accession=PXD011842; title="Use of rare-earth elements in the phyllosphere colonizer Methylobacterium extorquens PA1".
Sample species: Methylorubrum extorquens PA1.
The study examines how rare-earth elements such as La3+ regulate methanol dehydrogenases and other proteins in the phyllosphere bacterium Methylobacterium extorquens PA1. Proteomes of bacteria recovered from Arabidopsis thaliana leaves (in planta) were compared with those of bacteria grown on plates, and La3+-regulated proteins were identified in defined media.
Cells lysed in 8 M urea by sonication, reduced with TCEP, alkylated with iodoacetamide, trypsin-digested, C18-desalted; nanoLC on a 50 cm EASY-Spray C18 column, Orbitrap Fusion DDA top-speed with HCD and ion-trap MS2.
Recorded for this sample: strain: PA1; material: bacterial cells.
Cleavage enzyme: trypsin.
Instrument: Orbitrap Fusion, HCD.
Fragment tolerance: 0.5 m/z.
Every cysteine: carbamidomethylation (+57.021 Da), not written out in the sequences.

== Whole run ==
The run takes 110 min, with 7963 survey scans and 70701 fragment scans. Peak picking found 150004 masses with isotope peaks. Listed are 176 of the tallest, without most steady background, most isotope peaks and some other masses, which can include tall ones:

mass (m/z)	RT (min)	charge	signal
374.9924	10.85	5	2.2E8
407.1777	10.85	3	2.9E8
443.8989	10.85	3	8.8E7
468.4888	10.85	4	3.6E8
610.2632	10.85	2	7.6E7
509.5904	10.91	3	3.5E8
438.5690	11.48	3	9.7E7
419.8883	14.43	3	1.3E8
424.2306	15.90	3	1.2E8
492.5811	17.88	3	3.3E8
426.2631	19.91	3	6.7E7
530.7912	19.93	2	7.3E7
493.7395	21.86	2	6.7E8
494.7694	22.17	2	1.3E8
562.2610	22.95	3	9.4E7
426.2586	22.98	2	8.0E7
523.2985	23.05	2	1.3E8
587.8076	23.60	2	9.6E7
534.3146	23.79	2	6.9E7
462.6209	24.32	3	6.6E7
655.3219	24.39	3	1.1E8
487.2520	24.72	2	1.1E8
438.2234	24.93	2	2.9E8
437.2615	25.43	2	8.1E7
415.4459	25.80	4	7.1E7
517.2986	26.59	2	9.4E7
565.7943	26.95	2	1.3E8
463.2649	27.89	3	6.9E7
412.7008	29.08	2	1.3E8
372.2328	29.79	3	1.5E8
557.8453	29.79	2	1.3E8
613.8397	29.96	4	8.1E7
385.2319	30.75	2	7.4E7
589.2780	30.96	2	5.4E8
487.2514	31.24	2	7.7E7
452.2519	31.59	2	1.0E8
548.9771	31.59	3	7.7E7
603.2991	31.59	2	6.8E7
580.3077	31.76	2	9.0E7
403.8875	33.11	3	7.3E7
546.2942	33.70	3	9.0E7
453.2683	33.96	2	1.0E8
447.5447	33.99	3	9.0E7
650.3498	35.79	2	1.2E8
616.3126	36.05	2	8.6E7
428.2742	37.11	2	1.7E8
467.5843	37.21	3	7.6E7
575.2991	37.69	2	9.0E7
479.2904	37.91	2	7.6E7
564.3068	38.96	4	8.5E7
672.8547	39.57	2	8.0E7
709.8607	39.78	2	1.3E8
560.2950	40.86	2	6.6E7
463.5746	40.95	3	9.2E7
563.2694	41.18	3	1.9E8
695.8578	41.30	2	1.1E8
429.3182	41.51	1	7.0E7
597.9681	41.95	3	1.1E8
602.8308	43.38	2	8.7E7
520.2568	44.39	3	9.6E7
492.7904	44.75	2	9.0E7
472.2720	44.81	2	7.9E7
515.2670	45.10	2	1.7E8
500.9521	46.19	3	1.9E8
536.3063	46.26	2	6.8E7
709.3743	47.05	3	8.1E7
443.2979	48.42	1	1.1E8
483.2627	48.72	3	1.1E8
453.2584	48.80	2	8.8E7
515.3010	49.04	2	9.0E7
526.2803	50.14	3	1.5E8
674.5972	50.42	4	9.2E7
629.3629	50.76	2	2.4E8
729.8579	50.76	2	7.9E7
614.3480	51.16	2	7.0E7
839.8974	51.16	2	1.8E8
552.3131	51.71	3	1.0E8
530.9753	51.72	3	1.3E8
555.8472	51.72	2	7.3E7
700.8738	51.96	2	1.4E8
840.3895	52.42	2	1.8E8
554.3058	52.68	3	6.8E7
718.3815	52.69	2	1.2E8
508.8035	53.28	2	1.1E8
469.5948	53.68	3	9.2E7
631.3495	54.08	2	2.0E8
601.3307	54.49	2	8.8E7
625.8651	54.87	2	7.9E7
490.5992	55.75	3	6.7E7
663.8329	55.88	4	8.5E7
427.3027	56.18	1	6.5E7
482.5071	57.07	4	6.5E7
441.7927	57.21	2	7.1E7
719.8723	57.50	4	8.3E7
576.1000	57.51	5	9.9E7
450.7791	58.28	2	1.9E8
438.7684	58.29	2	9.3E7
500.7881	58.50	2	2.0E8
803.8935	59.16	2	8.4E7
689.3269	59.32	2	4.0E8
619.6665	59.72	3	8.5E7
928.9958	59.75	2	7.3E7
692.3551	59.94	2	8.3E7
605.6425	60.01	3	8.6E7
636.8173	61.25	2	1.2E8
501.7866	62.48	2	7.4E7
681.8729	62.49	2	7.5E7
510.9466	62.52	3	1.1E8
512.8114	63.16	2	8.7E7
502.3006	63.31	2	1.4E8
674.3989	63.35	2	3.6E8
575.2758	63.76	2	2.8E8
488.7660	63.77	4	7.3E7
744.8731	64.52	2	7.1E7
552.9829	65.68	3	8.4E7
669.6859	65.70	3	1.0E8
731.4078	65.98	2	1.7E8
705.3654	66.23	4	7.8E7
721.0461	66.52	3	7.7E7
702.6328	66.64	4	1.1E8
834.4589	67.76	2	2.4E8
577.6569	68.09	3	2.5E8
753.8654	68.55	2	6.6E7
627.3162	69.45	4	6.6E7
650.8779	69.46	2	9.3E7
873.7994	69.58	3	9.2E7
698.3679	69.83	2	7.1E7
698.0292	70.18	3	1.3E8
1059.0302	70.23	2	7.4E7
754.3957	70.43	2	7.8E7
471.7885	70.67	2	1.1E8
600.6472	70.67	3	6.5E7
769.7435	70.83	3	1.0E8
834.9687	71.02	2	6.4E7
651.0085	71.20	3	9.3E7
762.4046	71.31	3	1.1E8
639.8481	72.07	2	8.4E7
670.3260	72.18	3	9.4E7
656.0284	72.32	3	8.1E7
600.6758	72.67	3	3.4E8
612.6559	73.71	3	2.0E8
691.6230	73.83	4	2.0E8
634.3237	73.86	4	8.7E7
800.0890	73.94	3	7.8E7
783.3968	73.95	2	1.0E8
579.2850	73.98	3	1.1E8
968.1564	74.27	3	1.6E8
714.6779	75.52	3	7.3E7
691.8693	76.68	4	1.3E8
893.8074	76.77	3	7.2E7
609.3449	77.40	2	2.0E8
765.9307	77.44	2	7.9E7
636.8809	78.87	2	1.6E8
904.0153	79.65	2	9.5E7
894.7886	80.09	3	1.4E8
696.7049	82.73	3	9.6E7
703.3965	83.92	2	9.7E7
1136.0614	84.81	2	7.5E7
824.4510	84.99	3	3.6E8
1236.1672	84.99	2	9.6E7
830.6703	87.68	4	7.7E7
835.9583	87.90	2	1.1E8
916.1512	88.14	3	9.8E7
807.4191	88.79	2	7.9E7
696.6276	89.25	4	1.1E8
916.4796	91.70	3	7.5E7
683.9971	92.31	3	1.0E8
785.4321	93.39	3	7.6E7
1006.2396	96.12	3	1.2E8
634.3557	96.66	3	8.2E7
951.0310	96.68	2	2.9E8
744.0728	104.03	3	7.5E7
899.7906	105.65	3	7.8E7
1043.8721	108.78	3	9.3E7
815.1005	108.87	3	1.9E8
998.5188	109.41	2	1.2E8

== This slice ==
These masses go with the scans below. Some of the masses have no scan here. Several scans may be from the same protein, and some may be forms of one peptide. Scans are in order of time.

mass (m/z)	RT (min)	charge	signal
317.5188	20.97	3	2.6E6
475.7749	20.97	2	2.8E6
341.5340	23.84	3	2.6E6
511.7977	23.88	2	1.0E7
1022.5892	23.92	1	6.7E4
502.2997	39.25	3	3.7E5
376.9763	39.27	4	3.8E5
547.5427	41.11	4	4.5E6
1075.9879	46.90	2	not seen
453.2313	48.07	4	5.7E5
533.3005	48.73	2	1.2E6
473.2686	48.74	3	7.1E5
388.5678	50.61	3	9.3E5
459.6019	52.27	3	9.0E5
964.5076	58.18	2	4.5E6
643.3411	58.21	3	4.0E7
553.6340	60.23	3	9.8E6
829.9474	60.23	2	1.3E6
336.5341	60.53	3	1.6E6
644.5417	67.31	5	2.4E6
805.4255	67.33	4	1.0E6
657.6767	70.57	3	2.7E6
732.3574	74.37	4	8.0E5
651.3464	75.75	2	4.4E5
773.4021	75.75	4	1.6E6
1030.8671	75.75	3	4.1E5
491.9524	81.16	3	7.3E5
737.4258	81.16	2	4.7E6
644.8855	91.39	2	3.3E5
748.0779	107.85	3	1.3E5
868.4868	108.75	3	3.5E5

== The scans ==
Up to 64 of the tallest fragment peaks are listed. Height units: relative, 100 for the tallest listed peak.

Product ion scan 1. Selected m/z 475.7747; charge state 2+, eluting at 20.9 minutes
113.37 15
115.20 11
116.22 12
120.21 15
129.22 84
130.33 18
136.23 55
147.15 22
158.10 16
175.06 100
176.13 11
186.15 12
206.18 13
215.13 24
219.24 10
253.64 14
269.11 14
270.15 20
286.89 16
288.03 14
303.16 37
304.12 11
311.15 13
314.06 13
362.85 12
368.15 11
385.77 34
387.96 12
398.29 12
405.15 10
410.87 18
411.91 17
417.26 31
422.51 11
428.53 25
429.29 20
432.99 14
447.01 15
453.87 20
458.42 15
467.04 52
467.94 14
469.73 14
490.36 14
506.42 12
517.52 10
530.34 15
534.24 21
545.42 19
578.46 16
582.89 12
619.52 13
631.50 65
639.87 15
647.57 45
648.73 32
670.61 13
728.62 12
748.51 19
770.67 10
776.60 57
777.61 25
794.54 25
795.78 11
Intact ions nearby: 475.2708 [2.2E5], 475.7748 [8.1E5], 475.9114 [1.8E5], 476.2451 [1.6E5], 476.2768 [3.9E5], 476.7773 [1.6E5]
Interpreted peaks:
175.06: y1
631.50: y5
776.60: b6
467.04: prec-H2O++
647.57: b5
303.16: b2-NH3
417.26: y3
777.61: b6 13C
534.24: b4
530.34: y4
Best hit: YRTLIER
ID confidence: very high

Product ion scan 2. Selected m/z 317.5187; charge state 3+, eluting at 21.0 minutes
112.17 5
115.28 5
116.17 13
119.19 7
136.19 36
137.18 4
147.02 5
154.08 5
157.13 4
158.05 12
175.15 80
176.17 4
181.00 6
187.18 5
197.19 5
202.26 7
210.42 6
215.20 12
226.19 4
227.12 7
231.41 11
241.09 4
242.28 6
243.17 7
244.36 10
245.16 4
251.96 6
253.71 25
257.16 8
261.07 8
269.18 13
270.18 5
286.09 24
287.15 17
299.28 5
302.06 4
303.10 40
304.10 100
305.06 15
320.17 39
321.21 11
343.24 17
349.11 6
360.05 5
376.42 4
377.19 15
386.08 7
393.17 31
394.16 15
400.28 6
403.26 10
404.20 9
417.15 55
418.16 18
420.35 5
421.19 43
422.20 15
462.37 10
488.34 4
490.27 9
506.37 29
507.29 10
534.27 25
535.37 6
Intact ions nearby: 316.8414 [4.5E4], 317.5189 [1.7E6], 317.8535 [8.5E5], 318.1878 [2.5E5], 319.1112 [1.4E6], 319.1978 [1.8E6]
The same neutral mass as scan 1, in a different charge state and at about the same time. Shared peaks include scan 1's b4, y1 and y3.
Interpreted peaks:
304.10: y2
175.15: y1
417.15: y3
421.19: b3
303.10: b2-NH3
320.17: b2
136.19: imm. Y
393.17: a3
534.27: b4
286.09: y2-H2O
418.16: y3 13C
422.20: b3 13C
158.05: y1-NH3
535.37: b4 13C
Best hit: YRTLIER
ID confidence: very high

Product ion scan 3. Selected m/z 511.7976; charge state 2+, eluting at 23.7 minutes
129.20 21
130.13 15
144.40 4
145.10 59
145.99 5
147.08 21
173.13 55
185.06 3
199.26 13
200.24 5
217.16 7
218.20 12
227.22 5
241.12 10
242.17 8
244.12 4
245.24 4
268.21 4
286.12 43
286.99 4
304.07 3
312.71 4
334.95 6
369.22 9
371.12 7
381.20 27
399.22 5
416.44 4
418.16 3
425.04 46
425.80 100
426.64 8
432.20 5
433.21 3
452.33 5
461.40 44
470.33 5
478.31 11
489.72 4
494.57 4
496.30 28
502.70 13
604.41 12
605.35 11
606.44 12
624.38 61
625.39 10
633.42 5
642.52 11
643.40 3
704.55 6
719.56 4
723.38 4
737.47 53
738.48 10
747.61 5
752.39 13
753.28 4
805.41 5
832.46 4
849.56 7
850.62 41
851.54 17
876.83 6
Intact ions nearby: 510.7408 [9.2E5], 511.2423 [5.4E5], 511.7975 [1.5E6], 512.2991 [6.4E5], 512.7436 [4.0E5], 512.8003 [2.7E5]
Interpreted peaks:
425.80: y7++
624.38: y5
145.10: a2
173.13: b2
737.47: y6
461.40: y8++
286.12: b3
850.62: y7
496.30: y4
381.20: y3
129.20: y1-H2O
147.08: y1
851.54: y7 13C
502.70: prec-H2O++
218.20: y2
606.44: y5-H2O
642.52: b6
478.31: y4-H2O
738.48: y6 13C
369.22: y6++
399.22: b4
805.41: b7
268.21: b3-H2O
832.46: y7-H2O
643.40: b6 13C
Best hit: TALIKDYAK
ID confidence: very high

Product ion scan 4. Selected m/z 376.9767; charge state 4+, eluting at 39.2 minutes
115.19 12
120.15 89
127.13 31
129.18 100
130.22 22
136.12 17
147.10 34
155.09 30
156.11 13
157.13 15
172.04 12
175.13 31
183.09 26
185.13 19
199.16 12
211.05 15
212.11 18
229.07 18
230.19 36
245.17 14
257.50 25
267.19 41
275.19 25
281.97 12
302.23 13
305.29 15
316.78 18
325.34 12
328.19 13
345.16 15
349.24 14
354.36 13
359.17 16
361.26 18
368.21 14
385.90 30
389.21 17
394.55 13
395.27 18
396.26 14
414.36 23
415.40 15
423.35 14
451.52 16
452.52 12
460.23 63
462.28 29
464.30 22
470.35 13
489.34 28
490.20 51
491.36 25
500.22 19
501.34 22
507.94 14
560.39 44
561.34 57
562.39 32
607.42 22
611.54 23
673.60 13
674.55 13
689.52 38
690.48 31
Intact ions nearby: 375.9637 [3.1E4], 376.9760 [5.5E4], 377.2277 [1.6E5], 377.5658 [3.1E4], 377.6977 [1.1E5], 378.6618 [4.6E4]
Interpreted peaks:
129.18: y1-H2O
560.39: y5
230.19: a2
147.10: y1
385.90: y7++
489.34: y4
275.19: y2
414.36: y8++
395.27: b3
359.17: y3-NH3 or b7-H2O++
368.21: b7++
673.60: y6
Best hit: EQHLAVGPLALTKK
ID confidence: very high

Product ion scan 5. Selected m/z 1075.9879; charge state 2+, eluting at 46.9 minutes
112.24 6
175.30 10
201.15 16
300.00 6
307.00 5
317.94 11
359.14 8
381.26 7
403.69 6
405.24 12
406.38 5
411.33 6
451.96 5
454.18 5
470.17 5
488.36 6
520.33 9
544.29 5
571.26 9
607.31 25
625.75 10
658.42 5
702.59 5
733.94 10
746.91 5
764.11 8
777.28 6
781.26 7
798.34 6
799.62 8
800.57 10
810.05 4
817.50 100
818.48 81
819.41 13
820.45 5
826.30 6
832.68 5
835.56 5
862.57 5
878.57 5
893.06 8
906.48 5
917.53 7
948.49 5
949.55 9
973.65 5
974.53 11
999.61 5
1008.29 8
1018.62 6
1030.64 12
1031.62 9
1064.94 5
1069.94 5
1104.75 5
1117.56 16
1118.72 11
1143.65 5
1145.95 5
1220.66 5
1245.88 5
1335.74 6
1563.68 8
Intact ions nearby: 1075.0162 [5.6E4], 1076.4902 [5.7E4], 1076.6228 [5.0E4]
Interpreted peaks:
817.50: y7
607.31: y5
1117.56: y11
201.15: b2
405.24: y3
1030.64: y10
1118.72: y11 13C
175.30: y1
800.57: y7-NH3
520.33: y4
1031.62: y10 13C
571.26: b6-H2O
359.14: b4
488.36: b5
973.65: y9
878.57: a9
470.17: b5-H2O
906.48: b9
658.42: b7-H2O
832.68: y16++
406.38: y3 13C
Best hit: SLASETSDDQSGGVPLSDTER
ID confidence: very high

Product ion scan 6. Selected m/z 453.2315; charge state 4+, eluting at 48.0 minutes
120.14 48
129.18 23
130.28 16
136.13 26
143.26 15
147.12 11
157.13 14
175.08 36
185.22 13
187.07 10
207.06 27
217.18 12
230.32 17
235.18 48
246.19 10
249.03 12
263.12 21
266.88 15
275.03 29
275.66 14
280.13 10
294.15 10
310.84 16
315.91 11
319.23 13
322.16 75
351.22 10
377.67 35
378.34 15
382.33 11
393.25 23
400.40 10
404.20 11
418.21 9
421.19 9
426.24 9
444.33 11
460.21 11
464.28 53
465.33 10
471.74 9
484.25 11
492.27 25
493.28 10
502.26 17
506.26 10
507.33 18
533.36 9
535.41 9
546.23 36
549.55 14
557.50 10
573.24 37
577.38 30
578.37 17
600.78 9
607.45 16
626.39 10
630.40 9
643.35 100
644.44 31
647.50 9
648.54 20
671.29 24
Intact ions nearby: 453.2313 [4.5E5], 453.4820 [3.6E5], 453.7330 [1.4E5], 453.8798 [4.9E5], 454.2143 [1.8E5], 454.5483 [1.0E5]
Interpreted peaks:
643.35: y5
322.16: y2 or b3
464.28: b5
120.14: imm. F
175.08: y1
546.23: y4
644.44: y5 13C
577.38: b6
393.25: b4
157.13: a2 or y1-H2O
185.22: b2
465.33: b5 13C
630.40: b7-H2O
Best hit: ALHAALAQDFEPSHFR
ID confidence: very high

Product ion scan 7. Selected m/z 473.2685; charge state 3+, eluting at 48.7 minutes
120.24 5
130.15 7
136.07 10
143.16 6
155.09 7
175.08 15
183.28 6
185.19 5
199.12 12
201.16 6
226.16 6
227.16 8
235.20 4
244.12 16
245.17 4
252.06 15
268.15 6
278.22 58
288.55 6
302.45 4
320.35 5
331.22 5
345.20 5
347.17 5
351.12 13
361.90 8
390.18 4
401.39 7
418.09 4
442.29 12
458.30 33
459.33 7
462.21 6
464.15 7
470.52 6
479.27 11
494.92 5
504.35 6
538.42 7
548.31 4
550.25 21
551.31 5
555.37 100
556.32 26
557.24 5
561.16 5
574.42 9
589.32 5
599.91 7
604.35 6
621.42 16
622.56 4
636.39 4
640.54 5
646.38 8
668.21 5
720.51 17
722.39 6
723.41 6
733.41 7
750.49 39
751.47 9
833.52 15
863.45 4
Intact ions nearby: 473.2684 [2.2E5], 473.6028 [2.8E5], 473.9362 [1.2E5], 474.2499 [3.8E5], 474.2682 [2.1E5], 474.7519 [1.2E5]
Interpreted peaks:
555.37: y5
278.22: y5++
750.49: b7
458.30: y4
556.32: y5 13C
550.25: b5
621.42: b6
252.06: b2
175.08: y1
351.12: b3
479.27: b4
751.47: b7 13C
459.33: y4 13C
401.39: y3
462.21: b4-NH3
551.31: b5 13C
863.45: b8
Best hit: NHVQAAELPGLLR
ID confidence: very high

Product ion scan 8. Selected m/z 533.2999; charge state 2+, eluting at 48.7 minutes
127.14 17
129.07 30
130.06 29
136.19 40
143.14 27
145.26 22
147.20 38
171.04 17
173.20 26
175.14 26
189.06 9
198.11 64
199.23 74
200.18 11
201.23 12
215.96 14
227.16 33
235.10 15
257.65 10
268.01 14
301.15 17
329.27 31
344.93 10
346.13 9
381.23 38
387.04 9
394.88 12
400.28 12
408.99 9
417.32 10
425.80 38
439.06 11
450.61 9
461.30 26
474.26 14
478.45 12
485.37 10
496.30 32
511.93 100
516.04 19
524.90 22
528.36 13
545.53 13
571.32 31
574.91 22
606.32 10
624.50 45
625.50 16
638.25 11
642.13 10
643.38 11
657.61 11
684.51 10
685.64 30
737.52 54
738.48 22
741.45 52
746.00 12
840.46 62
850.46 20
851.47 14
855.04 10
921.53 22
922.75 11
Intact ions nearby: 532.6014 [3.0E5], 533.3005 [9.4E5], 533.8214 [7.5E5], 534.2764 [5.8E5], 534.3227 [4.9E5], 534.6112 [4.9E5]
Compared with scan 3, the neutral mass is about 43.00 Da heavier. Shared peaks include that scan's y1, y3, y4, y5, y6, y7, y7++ and y8++. Moved by the same mass: that scan's b3 to 329.27, b6 to 685.64.
Interpreted peaks:
198.11: b2-H2O
737.52: y6
624.50: y5
136.19: imm. Y
425.80: y7++
147.20: y1
381.23: y3
496.30: y4
329.27: b3
129.07: y1-H2O
685.64: b6
461.30: y8++
145.26: b1
921.53: y8
738.48: y6 13C
850.46: y7
301.15: a3
625.50: y5 13C
851.47: y7 13C
201.23: y2-NH3
Best hit: [Carbamyl]-TALIKDYAK
ID confidence: high

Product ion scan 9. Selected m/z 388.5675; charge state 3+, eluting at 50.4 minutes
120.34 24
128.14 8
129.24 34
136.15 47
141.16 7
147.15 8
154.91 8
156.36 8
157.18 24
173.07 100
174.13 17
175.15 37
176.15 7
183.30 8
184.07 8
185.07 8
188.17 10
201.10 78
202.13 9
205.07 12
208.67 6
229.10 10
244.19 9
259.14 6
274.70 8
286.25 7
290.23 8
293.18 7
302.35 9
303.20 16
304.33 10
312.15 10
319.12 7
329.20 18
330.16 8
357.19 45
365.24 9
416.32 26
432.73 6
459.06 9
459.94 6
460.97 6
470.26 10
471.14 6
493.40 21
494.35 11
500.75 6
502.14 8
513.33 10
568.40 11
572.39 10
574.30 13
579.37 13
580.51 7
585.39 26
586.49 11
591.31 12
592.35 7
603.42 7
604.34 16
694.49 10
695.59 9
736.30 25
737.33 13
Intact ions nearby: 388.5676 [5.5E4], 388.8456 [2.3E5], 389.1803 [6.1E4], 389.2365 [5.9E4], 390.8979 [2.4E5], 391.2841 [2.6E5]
Interpreted peaks:
136.15: imm. Y
357.19: b3
175.15: y1
129.24: a1
585.39: b5
416.32: y3
329.20: a3
303.20: y2
579.37: y4
586.49: b5 13C
470.26: b4
694.49: y5
244.19: b2
290.23: y4++
286.25: y2-NH3
293.18: b5++
208.67: y3++
Best hit: RSLLDYLKR
ID confidence: very high

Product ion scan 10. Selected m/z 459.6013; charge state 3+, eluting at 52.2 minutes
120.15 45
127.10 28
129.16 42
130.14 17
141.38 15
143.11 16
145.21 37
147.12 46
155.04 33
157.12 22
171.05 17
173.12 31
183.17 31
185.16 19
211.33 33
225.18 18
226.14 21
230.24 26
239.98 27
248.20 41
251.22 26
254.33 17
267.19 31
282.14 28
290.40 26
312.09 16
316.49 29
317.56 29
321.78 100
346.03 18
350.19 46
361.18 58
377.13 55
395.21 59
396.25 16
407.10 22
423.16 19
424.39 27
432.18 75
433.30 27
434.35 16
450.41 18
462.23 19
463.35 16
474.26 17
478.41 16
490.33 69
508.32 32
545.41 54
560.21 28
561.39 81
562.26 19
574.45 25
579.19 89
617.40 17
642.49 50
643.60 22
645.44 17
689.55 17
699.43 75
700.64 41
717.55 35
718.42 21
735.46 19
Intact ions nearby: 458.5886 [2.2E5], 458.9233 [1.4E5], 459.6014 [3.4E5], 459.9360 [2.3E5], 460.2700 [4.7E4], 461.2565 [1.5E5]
Relative to scan 4, the neutral mass is about 128.10 Da lighter. Shared peaks include that scan's b3 and y1. Moved by the same mass, divided by the ion's charge: scan 4's y4 to 361.18 (y3 here), y5 to 432.18 (y4 here), y6 to 545.41 (y5 here), y7++ to 321.78 (y6++ here), y8++ to 350.19 (y7++ here).
Interpreted peaks:
321.78: y6++
432.18: y4
699.43: y7
395.21: b3
361.18: y3
377.13: b3-H2O
545.41: y5
642.49: y6
147.12: y1
350.19: y7++
129.16: y1-H2O
248.20: y2
508.32: b4
433.30: y4 13C
290.40: b5++
643.60: y6 13C
735.46: b7
396.25: b3 13C
Best hit: EQHLAVGPLALTK
ID confidence: very high

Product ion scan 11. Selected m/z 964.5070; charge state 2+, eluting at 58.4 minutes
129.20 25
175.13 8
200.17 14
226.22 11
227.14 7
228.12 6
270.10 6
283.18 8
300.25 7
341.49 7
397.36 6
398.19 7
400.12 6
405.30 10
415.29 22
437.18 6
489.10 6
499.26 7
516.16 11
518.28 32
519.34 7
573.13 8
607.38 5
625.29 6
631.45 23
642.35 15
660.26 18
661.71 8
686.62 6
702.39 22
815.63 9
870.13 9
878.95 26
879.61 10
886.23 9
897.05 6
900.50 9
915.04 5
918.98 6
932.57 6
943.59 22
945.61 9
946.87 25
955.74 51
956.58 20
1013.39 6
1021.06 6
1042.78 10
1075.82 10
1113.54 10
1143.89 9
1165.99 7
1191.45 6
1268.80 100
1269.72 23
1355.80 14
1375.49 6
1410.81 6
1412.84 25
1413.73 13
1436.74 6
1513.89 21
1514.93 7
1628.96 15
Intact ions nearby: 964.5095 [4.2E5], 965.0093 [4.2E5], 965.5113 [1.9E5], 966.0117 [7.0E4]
Interpreted peaks:
1268.80: y11
955.74: prec-H2O++
518.28: y4
878.95: y16++
1412.84: y13
631.45: y5
1269.72: y11 13C
702.39: y6
943.59: y8
415.29: b4
1513.89: y14
660.26: b7
642.35: b7-H2O
1628.96: y15
1355.80: y12
1413.73: y13 13C
516.16: b5
405.30: y3
1113.54: b11
1042.78: y9
815.63: y7
870.13: y16-H2O++
175.13: y1
283.18: b3-NH3
300.25: b3
519.34: y4 13C
499.26: b5-NH3
398.19: b4-NH3
1514.93: y14 13C
1410.81: b14
397.36: b4-H2O
Best hit: GNKDTGSPEVQIAILTER
ID confidence: very high

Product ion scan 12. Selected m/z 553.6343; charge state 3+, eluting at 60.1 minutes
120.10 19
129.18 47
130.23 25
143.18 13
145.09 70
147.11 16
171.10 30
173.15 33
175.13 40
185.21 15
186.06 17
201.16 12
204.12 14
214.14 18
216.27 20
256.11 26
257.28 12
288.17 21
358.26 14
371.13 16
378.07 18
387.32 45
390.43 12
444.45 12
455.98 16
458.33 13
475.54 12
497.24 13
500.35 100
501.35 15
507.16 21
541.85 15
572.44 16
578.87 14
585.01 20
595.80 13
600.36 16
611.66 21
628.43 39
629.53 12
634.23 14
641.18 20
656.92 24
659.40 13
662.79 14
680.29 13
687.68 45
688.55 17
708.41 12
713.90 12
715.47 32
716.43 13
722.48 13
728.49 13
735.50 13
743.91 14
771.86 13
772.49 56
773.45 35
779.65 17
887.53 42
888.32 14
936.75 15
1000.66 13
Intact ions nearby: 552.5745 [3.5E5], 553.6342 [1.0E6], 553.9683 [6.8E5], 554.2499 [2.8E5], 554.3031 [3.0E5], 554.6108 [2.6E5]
Interpreted peaks:
500.35: y4
145.09: a2
772.49: y7
387.32: y3
887.53: y8
175.13: y1
628.43: y5
773.45: y7 13C
173.15: b2
715.47: y6
288.17: y2
779.65: y14++
501.35: y4 13C
743.91: y13++
358.26: b4
1000.66: y9
659.40: b6
716.43: y6 13C
444.45: y8++ or b8++
629.53: y5 13C
Best hit: TAGKWDLDGSQLVIR
ID confidence: very high

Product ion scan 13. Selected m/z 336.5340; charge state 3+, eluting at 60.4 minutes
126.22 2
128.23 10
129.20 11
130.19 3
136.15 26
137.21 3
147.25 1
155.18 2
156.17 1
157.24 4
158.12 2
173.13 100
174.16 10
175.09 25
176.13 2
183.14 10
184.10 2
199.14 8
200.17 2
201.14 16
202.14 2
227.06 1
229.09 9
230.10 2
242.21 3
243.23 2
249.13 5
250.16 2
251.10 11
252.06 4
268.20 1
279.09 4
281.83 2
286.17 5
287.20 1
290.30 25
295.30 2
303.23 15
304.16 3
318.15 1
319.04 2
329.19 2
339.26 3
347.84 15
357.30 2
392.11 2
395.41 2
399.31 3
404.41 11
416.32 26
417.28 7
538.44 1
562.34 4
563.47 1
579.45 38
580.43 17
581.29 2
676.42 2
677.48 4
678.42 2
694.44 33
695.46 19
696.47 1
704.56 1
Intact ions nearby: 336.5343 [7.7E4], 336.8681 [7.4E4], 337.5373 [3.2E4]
Compared with scan 9, this peptide measures about 156.10 Da lighter. Recurring here: scan 9's y1, y2, y3, y4, y4++ and y5. Moved by the same mass: that scan's b3 to 201.14 (b2 here).
Interpreted peaks:
173.13: a2
579.45: y4
694.44: y5
416.32: y3
136.15: imm. Y
290.30: y4++
175.09: y1
695.46: y5 13C
580.43: y4 13C
201.14: b2
347.84: y5++
303.23: y2
404.41: y6++
183.14: b2-H2O
562.34: y4-NH3
399.31: y3-NH3
563.47: y4-NH3 13C
Best hit: SLLDYLKR
ID confidence: very high

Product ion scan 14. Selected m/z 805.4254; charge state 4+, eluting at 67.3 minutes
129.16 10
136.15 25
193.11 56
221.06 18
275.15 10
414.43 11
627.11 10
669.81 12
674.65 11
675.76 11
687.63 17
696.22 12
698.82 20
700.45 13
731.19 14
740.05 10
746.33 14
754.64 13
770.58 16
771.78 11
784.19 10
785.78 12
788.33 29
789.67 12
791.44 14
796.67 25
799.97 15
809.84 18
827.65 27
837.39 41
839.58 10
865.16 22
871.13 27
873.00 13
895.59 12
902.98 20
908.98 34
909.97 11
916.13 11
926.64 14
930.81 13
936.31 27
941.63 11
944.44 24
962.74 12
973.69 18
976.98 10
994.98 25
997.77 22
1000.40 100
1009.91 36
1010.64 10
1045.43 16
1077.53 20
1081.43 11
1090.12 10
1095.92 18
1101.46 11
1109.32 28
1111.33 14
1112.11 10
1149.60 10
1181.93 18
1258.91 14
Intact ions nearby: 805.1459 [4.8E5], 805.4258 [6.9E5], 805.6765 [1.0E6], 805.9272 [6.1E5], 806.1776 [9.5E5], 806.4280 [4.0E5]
Interpreted peaks:
1000.40: y28+++
193.11: a2
837.39: y23+++
1009.91: y18++
908.98: y25+++
827.65: y8
871.13: y24+++
936.31: y17++
136.15: imm. Y
997.77: y10
221.06: b2
1181.93: y22++
1095.92: y20++
770.58: y7
1045.43: y19++
926.64: y9
731.19: y20+++
414.43: y8++
275.15: y2
129.16: y1-H2O
Best hit: GYGGCNTFTATAFPLREQHLAVGPLALTKK
ID confidence: very high

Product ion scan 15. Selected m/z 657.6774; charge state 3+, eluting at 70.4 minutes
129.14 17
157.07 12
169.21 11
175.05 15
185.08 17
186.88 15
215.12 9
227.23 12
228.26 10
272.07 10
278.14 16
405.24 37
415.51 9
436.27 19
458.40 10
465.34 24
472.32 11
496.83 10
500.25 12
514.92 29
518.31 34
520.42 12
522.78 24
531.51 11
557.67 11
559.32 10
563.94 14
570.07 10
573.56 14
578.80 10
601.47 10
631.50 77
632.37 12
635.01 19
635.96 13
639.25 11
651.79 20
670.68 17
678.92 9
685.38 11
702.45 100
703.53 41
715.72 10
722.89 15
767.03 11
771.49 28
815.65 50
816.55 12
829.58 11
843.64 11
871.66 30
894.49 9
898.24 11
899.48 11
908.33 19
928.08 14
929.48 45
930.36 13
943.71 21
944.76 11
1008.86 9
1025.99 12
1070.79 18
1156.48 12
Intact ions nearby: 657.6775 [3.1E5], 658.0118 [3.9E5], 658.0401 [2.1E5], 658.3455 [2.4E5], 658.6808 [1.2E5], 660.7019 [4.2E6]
Relative to scan 11, this peptide measures about 43.01 Da heavier. Shared peaks include scan 11's y1, y3, y4, y5, y6, y7 and y8. Shifted by that mass: that scan's b4 to 458.40, b5 to 559.32, b11 to 1156.48.
Interpreted peaks:
702.45: y6
631.50: y5
815.65: y7
929.48: b9
703.53: y6 13C
405.24: y3
518.31: y4
514.92: b10++
465.34: b9++
943.71: y8
651.79: prec-H2O+++
635.01: y11++
175.05: y1
930.36: b9 13C
632.37: y5 13C
816.55: y7 13C
1156.48: b11
944.76: y8 13C
685.38: b7-H2O or y6-NH3
578.80: b11++
559.32: b5
570.07: b11-H2O++
458.40: b4
215.12: b2
Best hit: [Carbamyl]-GNKDTGSPEVQIAILTER
ID confidence: moderate

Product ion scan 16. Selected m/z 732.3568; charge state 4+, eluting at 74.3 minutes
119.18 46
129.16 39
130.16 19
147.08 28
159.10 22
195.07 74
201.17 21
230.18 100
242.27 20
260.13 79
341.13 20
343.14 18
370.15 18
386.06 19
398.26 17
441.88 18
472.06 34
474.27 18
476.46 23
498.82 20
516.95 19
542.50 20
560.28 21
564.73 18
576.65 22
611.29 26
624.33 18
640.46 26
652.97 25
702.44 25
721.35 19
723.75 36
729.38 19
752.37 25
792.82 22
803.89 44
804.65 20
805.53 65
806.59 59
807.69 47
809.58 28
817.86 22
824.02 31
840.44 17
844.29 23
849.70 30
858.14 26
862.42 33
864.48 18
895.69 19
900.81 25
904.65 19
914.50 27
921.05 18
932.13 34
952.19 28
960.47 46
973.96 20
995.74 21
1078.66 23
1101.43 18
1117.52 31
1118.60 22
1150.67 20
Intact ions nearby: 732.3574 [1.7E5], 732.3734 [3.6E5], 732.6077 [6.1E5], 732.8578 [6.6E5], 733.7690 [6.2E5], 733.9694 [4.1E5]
Interpreted peaks: no ion series assigned
Best hit: unidentified

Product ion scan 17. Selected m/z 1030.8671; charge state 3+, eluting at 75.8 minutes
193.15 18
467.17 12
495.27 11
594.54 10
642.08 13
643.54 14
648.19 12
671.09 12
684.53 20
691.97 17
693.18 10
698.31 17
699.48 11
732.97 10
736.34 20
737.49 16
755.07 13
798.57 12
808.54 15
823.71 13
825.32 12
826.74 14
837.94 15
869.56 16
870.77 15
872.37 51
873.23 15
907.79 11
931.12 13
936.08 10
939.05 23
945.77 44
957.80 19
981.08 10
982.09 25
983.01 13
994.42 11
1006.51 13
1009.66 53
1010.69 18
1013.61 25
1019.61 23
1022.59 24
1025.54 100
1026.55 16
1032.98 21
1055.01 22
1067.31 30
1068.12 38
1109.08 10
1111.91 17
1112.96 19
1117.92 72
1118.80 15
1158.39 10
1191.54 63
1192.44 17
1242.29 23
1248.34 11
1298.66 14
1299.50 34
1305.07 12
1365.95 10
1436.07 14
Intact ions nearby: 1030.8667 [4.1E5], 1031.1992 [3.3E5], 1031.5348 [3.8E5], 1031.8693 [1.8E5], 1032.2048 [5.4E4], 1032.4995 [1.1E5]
Relative to scan 14, the neutral mass is about 128.09 Da lighter. Shifted by that mass, divided by the ion's charge: that scan's y9 to 798.57 (y8 here), y10 to 869.56 (y9 here), y17++ to 872.37 (y16++ here), y18++ to 945.77 (y17++ here), y19++ to 981.08 (y18++ here).
Interpreted peaks:
1117.92: y21++
1191.54: y22++
872.37: y16++
945.77: y17++
1067.31: y20++
1055.01: b19++
957.80: y27+++
193.15: a2
1111.91: b20++
869.56: y9
1436.07: y27++
1298.66: y24++
823.71: y15++
798.57: y8
467.17: a5
495.27: b5
1365.95: b26++
981.08: y18++
Best hit: GYGGCNTFTATAFPLREQHLAVGPLALTK
ID confidence: very high

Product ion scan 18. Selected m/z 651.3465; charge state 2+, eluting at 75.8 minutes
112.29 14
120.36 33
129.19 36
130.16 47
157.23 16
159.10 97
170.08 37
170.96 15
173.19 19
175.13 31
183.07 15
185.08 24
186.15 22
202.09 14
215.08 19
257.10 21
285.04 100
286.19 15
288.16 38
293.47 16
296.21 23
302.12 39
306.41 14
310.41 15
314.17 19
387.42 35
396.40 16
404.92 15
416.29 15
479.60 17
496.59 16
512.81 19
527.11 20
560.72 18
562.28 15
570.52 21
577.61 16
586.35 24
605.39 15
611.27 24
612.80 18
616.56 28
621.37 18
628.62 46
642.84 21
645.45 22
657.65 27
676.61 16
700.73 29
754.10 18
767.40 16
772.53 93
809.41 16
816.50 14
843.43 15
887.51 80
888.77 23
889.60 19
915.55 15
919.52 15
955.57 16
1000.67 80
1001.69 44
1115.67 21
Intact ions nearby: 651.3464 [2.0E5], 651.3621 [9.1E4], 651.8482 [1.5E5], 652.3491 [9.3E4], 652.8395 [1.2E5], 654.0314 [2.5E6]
Relative to scan 12, the neutral mass is about 357.20 Da lighter. The peaks in common include that scan's y1, y2, y5, y7, y8 and y9. Moved by the same mass: that scan's b6 to 302.12 (b2 here).
Interpreted peaks:
772.53: y7
1000.67: y9
887.51: y8
628.62: y5
1001.69: y9 13C
302.12: b2
288.16: y2
175.13: y1
1115.67: y10
157.23: y1-H2O
915.55: b8
Best hit: WDLDGSQLVIR
ID confidence: very high

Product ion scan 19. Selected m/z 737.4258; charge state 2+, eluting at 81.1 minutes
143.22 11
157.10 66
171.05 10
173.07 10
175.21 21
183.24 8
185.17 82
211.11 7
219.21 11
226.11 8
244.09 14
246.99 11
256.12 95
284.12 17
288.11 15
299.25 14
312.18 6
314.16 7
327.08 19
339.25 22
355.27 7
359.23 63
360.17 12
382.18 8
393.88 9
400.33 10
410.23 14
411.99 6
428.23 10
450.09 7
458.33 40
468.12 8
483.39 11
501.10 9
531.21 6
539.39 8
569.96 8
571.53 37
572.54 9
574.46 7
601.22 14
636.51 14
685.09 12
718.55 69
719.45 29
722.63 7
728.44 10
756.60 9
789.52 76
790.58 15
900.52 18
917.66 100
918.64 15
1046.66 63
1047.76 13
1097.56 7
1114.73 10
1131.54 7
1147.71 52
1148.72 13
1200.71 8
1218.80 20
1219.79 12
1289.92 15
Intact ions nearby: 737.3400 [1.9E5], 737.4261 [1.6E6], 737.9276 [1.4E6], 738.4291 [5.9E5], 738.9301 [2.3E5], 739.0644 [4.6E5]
Interpreted peaks:
917.66: y8
256.12: b3
185.17: b2
789.52: y7
718.55: y6
157.10: a2
1046.66: y9
359.23: y3
1147.71: y10
458.33: y4
571.53: y5
719.45: y6 13C
175.21: y1
1218.80: y11
327.08: b4
900.52: y8-NH3
790.58: y7 13C
918.64: y8 13C
288.11: y2
1289.92: y12
299.25: a4
410.23: b5-H2O
1148.72: y10 13C
1047.76: y9 13C
360.17: y3 13C
1219.79: y11 13C
728.44: prec-H2O++
400.33: a5
428.23: b5
572.54: y5 13C
756.60: b8
539.39: b6-H2O
1200.71: y11-H2O
574.46: y10++
1097.56: b11-H2O
Best hit: ALAATEQAFLVALR
ID confidence: very high

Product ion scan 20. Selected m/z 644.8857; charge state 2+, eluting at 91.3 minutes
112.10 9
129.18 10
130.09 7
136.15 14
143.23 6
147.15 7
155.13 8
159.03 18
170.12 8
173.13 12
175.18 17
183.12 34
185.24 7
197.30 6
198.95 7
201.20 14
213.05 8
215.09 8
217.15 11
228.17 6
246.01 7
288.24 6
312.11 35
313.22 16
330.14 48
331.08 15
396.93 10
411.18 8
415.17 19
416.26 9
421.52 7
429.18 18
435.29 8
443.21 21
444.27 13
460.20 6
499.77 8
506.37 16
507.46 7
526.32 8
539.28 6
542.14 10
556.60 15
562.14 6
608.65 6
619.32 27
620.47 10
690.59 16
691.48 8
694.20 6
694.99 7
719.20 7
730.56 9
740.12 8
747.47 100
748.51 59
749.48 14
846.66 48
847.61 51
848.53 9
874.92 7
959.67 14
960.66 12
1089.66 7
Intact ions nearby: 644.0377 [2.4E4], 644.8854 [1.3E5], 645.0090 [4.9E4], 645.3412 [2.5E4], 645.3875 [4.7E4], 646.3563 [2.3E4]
Interpreted peaks:
747.47: y7
748.51: y7 13C
846.66: y8
330.14: b3
312.11: b3-H2O
183.12: b2-H2O
619.32: y5
443.21: b4
175.18: y1
690.59: y6
506.37: y4
959.67: y9
201.20: b2
173.13: a2
620.47: y5 13C
542.14: b5
730.56: y7-NH3
435.29: y3
691.48: y6 13C
507.46: y4 13C
288.24: y2
Best hit: LSEIVGALAFLR
ID confidence: very high

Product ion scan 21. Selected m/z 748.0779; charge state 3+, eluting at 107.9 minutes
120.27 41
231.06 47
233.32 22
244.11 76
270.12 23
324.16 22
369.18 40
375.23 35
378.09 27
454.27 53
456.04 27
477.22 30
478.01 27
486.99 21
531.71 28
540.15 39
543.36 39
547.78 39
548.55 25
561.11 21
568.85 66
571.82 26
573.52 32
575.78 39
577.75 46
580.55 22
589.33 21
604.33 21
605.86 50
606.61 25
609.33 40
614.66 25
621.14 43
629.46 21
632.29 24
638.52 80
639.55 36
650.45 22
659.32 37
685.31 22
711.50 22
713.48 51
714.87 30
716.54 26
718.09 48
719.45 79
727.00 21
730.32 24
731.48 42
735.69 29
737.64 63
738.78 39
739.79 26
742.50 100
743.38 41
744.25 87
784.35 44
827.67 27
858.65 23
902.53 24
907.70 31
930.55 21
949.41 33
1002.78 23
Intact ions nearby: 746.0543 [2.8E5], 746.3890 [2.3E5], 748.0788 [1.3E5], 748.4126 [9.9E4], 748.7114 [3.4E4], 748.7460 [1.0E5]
Interpreted peaks:
638.52: y6
719.45: y7-H2O
244.11: y2
737.64: y7
454.27: y4
231.06: b2
369.18: y7++
738.78: y7 13C
547.78: y11++
575.78: b11++
659.32: b13-H2O++
639.55: y6 13C
907.70: y9
477.22: b4
378.09: b3
Best hit: TEFVMASLAQAADGLVALPLPK
ID confidence: high

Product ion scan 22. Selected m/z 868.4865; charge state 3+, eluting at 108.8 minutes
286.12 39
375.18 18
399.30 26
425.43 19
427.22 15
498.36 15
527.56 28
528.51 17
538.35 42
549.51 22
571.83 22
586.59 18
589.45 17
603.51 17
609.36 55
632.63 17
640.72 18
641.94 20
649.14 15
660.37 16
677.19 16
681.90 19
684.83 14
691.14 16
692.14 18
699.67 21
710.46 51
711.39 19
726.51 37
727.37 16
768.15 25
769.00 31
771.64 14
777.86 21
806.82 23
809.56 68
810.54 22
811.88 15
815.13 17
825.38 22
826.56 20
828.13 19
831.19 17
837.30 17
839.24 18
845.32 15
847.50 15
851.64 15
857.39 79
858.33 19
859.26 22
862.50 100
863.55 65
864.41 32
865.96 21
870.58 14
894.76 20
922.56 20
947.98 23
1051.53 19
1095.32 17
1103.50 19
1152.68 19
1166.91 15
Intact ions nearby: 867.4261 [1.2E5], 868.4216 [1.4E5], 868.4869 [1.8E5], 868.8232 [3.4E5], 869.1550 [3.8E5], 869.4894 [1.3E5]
Interpreted peaks:
862.50: prec-H2O+++
809.56: y7
609.36: y5
710.46: y6
538.35: y4
286.12: b3
726.51: b14++
769.00: y14++
399.30: b4
810.54: y7 13C
922.56: y8
1051.53: y9
711.39: y6 13C
1103.50: y20++
1152.68: y10
681.90: b13-H2O++
375.18: y3
691.14: b13++
498.36: b5
Best hit: AVDIVGQDRLVTLATEIVTAYVTR
ID confidence: very high

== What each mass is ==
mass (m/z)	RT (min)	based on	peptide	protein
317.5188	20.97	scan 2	YRTLIER	rpsO
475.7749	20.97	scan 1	YRTLIER	rpsO
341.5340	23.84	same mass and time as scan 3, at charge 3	TALIKDYAK	rpsO
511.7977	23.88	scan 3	TALIKDYAK	rpsO
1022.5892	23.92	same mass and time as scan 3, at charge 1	TALIKDYAK	rpsO
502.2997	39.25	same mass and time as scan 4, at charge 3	EQHLAVGPLALTKK	META domain-containing protein (A0AAX3WK04)
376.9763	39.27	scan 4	EQHLAVGPLALTKK	META domain-containing protein (A0AAX3WK04)
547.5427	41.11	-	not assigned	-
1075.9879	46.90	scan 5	SLASETSDDQSGGVPLSDTER	MucR family transcriptional regulator (A0AAX3WF34)
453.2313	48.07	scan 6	ALHAALAQDFEPSHFR	Phosphoesterase HXTX (A0A1S1P0Q7)
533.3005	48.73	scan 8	[Carbamyl]-TALIKDYAK	rpsO
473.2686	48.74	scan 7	NHVQAAELPGLLR	a variant or close relative of MucR family transcriptional regulator (A0AAX3WF34)
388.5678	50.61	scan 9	RSLLDYLKR	rpsO
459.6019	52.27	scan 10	EQHLAVGPLALTK	META domain-containing protein (A0AAX3WK04)
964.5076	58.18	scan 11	GNKDTGSPEVQIAILTER	rpsO
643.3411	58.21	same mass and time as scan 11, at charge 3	GNKDTGSPEVQIAILTER	rpsO
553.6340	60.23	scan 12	TAGKWDLDGSQLVIR	META domain-containing protein (A0AAX3WK04)
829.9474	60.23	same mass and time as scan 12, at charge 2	TAGKWDLDGSQLVIR	META domain-containing protein (A0AAX3WK04)
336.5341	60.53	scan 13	SLLDYLKR	rpsO
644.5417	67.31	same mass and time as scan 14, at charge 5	GYGGCNTFTATAFPLREQHLAVGPLALTKK	META domain-containing protein (A0AAX3WK04)
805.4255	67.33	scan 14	GYGGCNTFTATAFPLREQHLAVGPLALTKK	META domain-containing protein (A0AAX3WK04)
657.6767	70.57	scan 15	[Carbamyl]-GNKDTGSPEVQIAILTER (uncertain)	rpsO, if the peptide is right
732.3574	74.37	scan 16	not assigned	-
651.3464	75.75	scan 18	WDLDGSQLVIR	META domain-containing protein (A0AAX3WK04)
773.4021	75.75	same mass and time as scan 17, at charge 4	GYGGCNTFTATAFPLREQHLAVGPLALTK	META domain-containing protein (A0AAX3WK04)
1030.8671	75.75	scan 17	GYGGCNTFTATAFPLREQHLAVGPLALTK	META domain-containing protein (A0AAX3WK04)
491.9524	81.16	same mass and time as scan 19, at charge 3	ALAATEQAFLVALR	META domain-containing protein (A0AAX3WK04)
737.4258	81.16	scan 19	ALAATEQAFLVALR	META domain-containing protein (A0AAX3WK04)
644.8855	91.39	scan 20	LSEIVGALAFLR	TIGR02301 family protein (A0A1S1P3M8)
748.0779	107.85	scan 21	TEFVMASLAQAADGLVALPLPK	Molybdopterin molybdenumtransferase (A0AAX3WAD9)
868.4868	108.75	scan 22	AVDIVGQDRLVTLATEIVTAYVTR	MucR family transcriptional regulator (A0AAX3WF34)

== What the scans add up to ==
- Scans 1, 2, 3, 8, 9, 11 and 13: 5 peptides of Small ribosomal subunit protein uS15 (rpsO, A9W8P9, Methylorubrum extorquens). These scans cover residues 9-35, 64-72 and 78-84 of its 89 residues. Scan 15 may belong here too.
- Scans 4, 10, 12, 14, 17, 18 and 19: 7 peptides of META domain-containing protein (KEC54_04890, A0AAX3WK04, Methylorubrum extorquens). These scans cover residues 93-122 and 127-155 of its 167 residues.
- Scans 5, 7 and 22: 3 peptides of MucR family transcriptional regulator (KEC54_00640, A0AAX3WF34, Methylorubrum extorquens) or of its close relatives.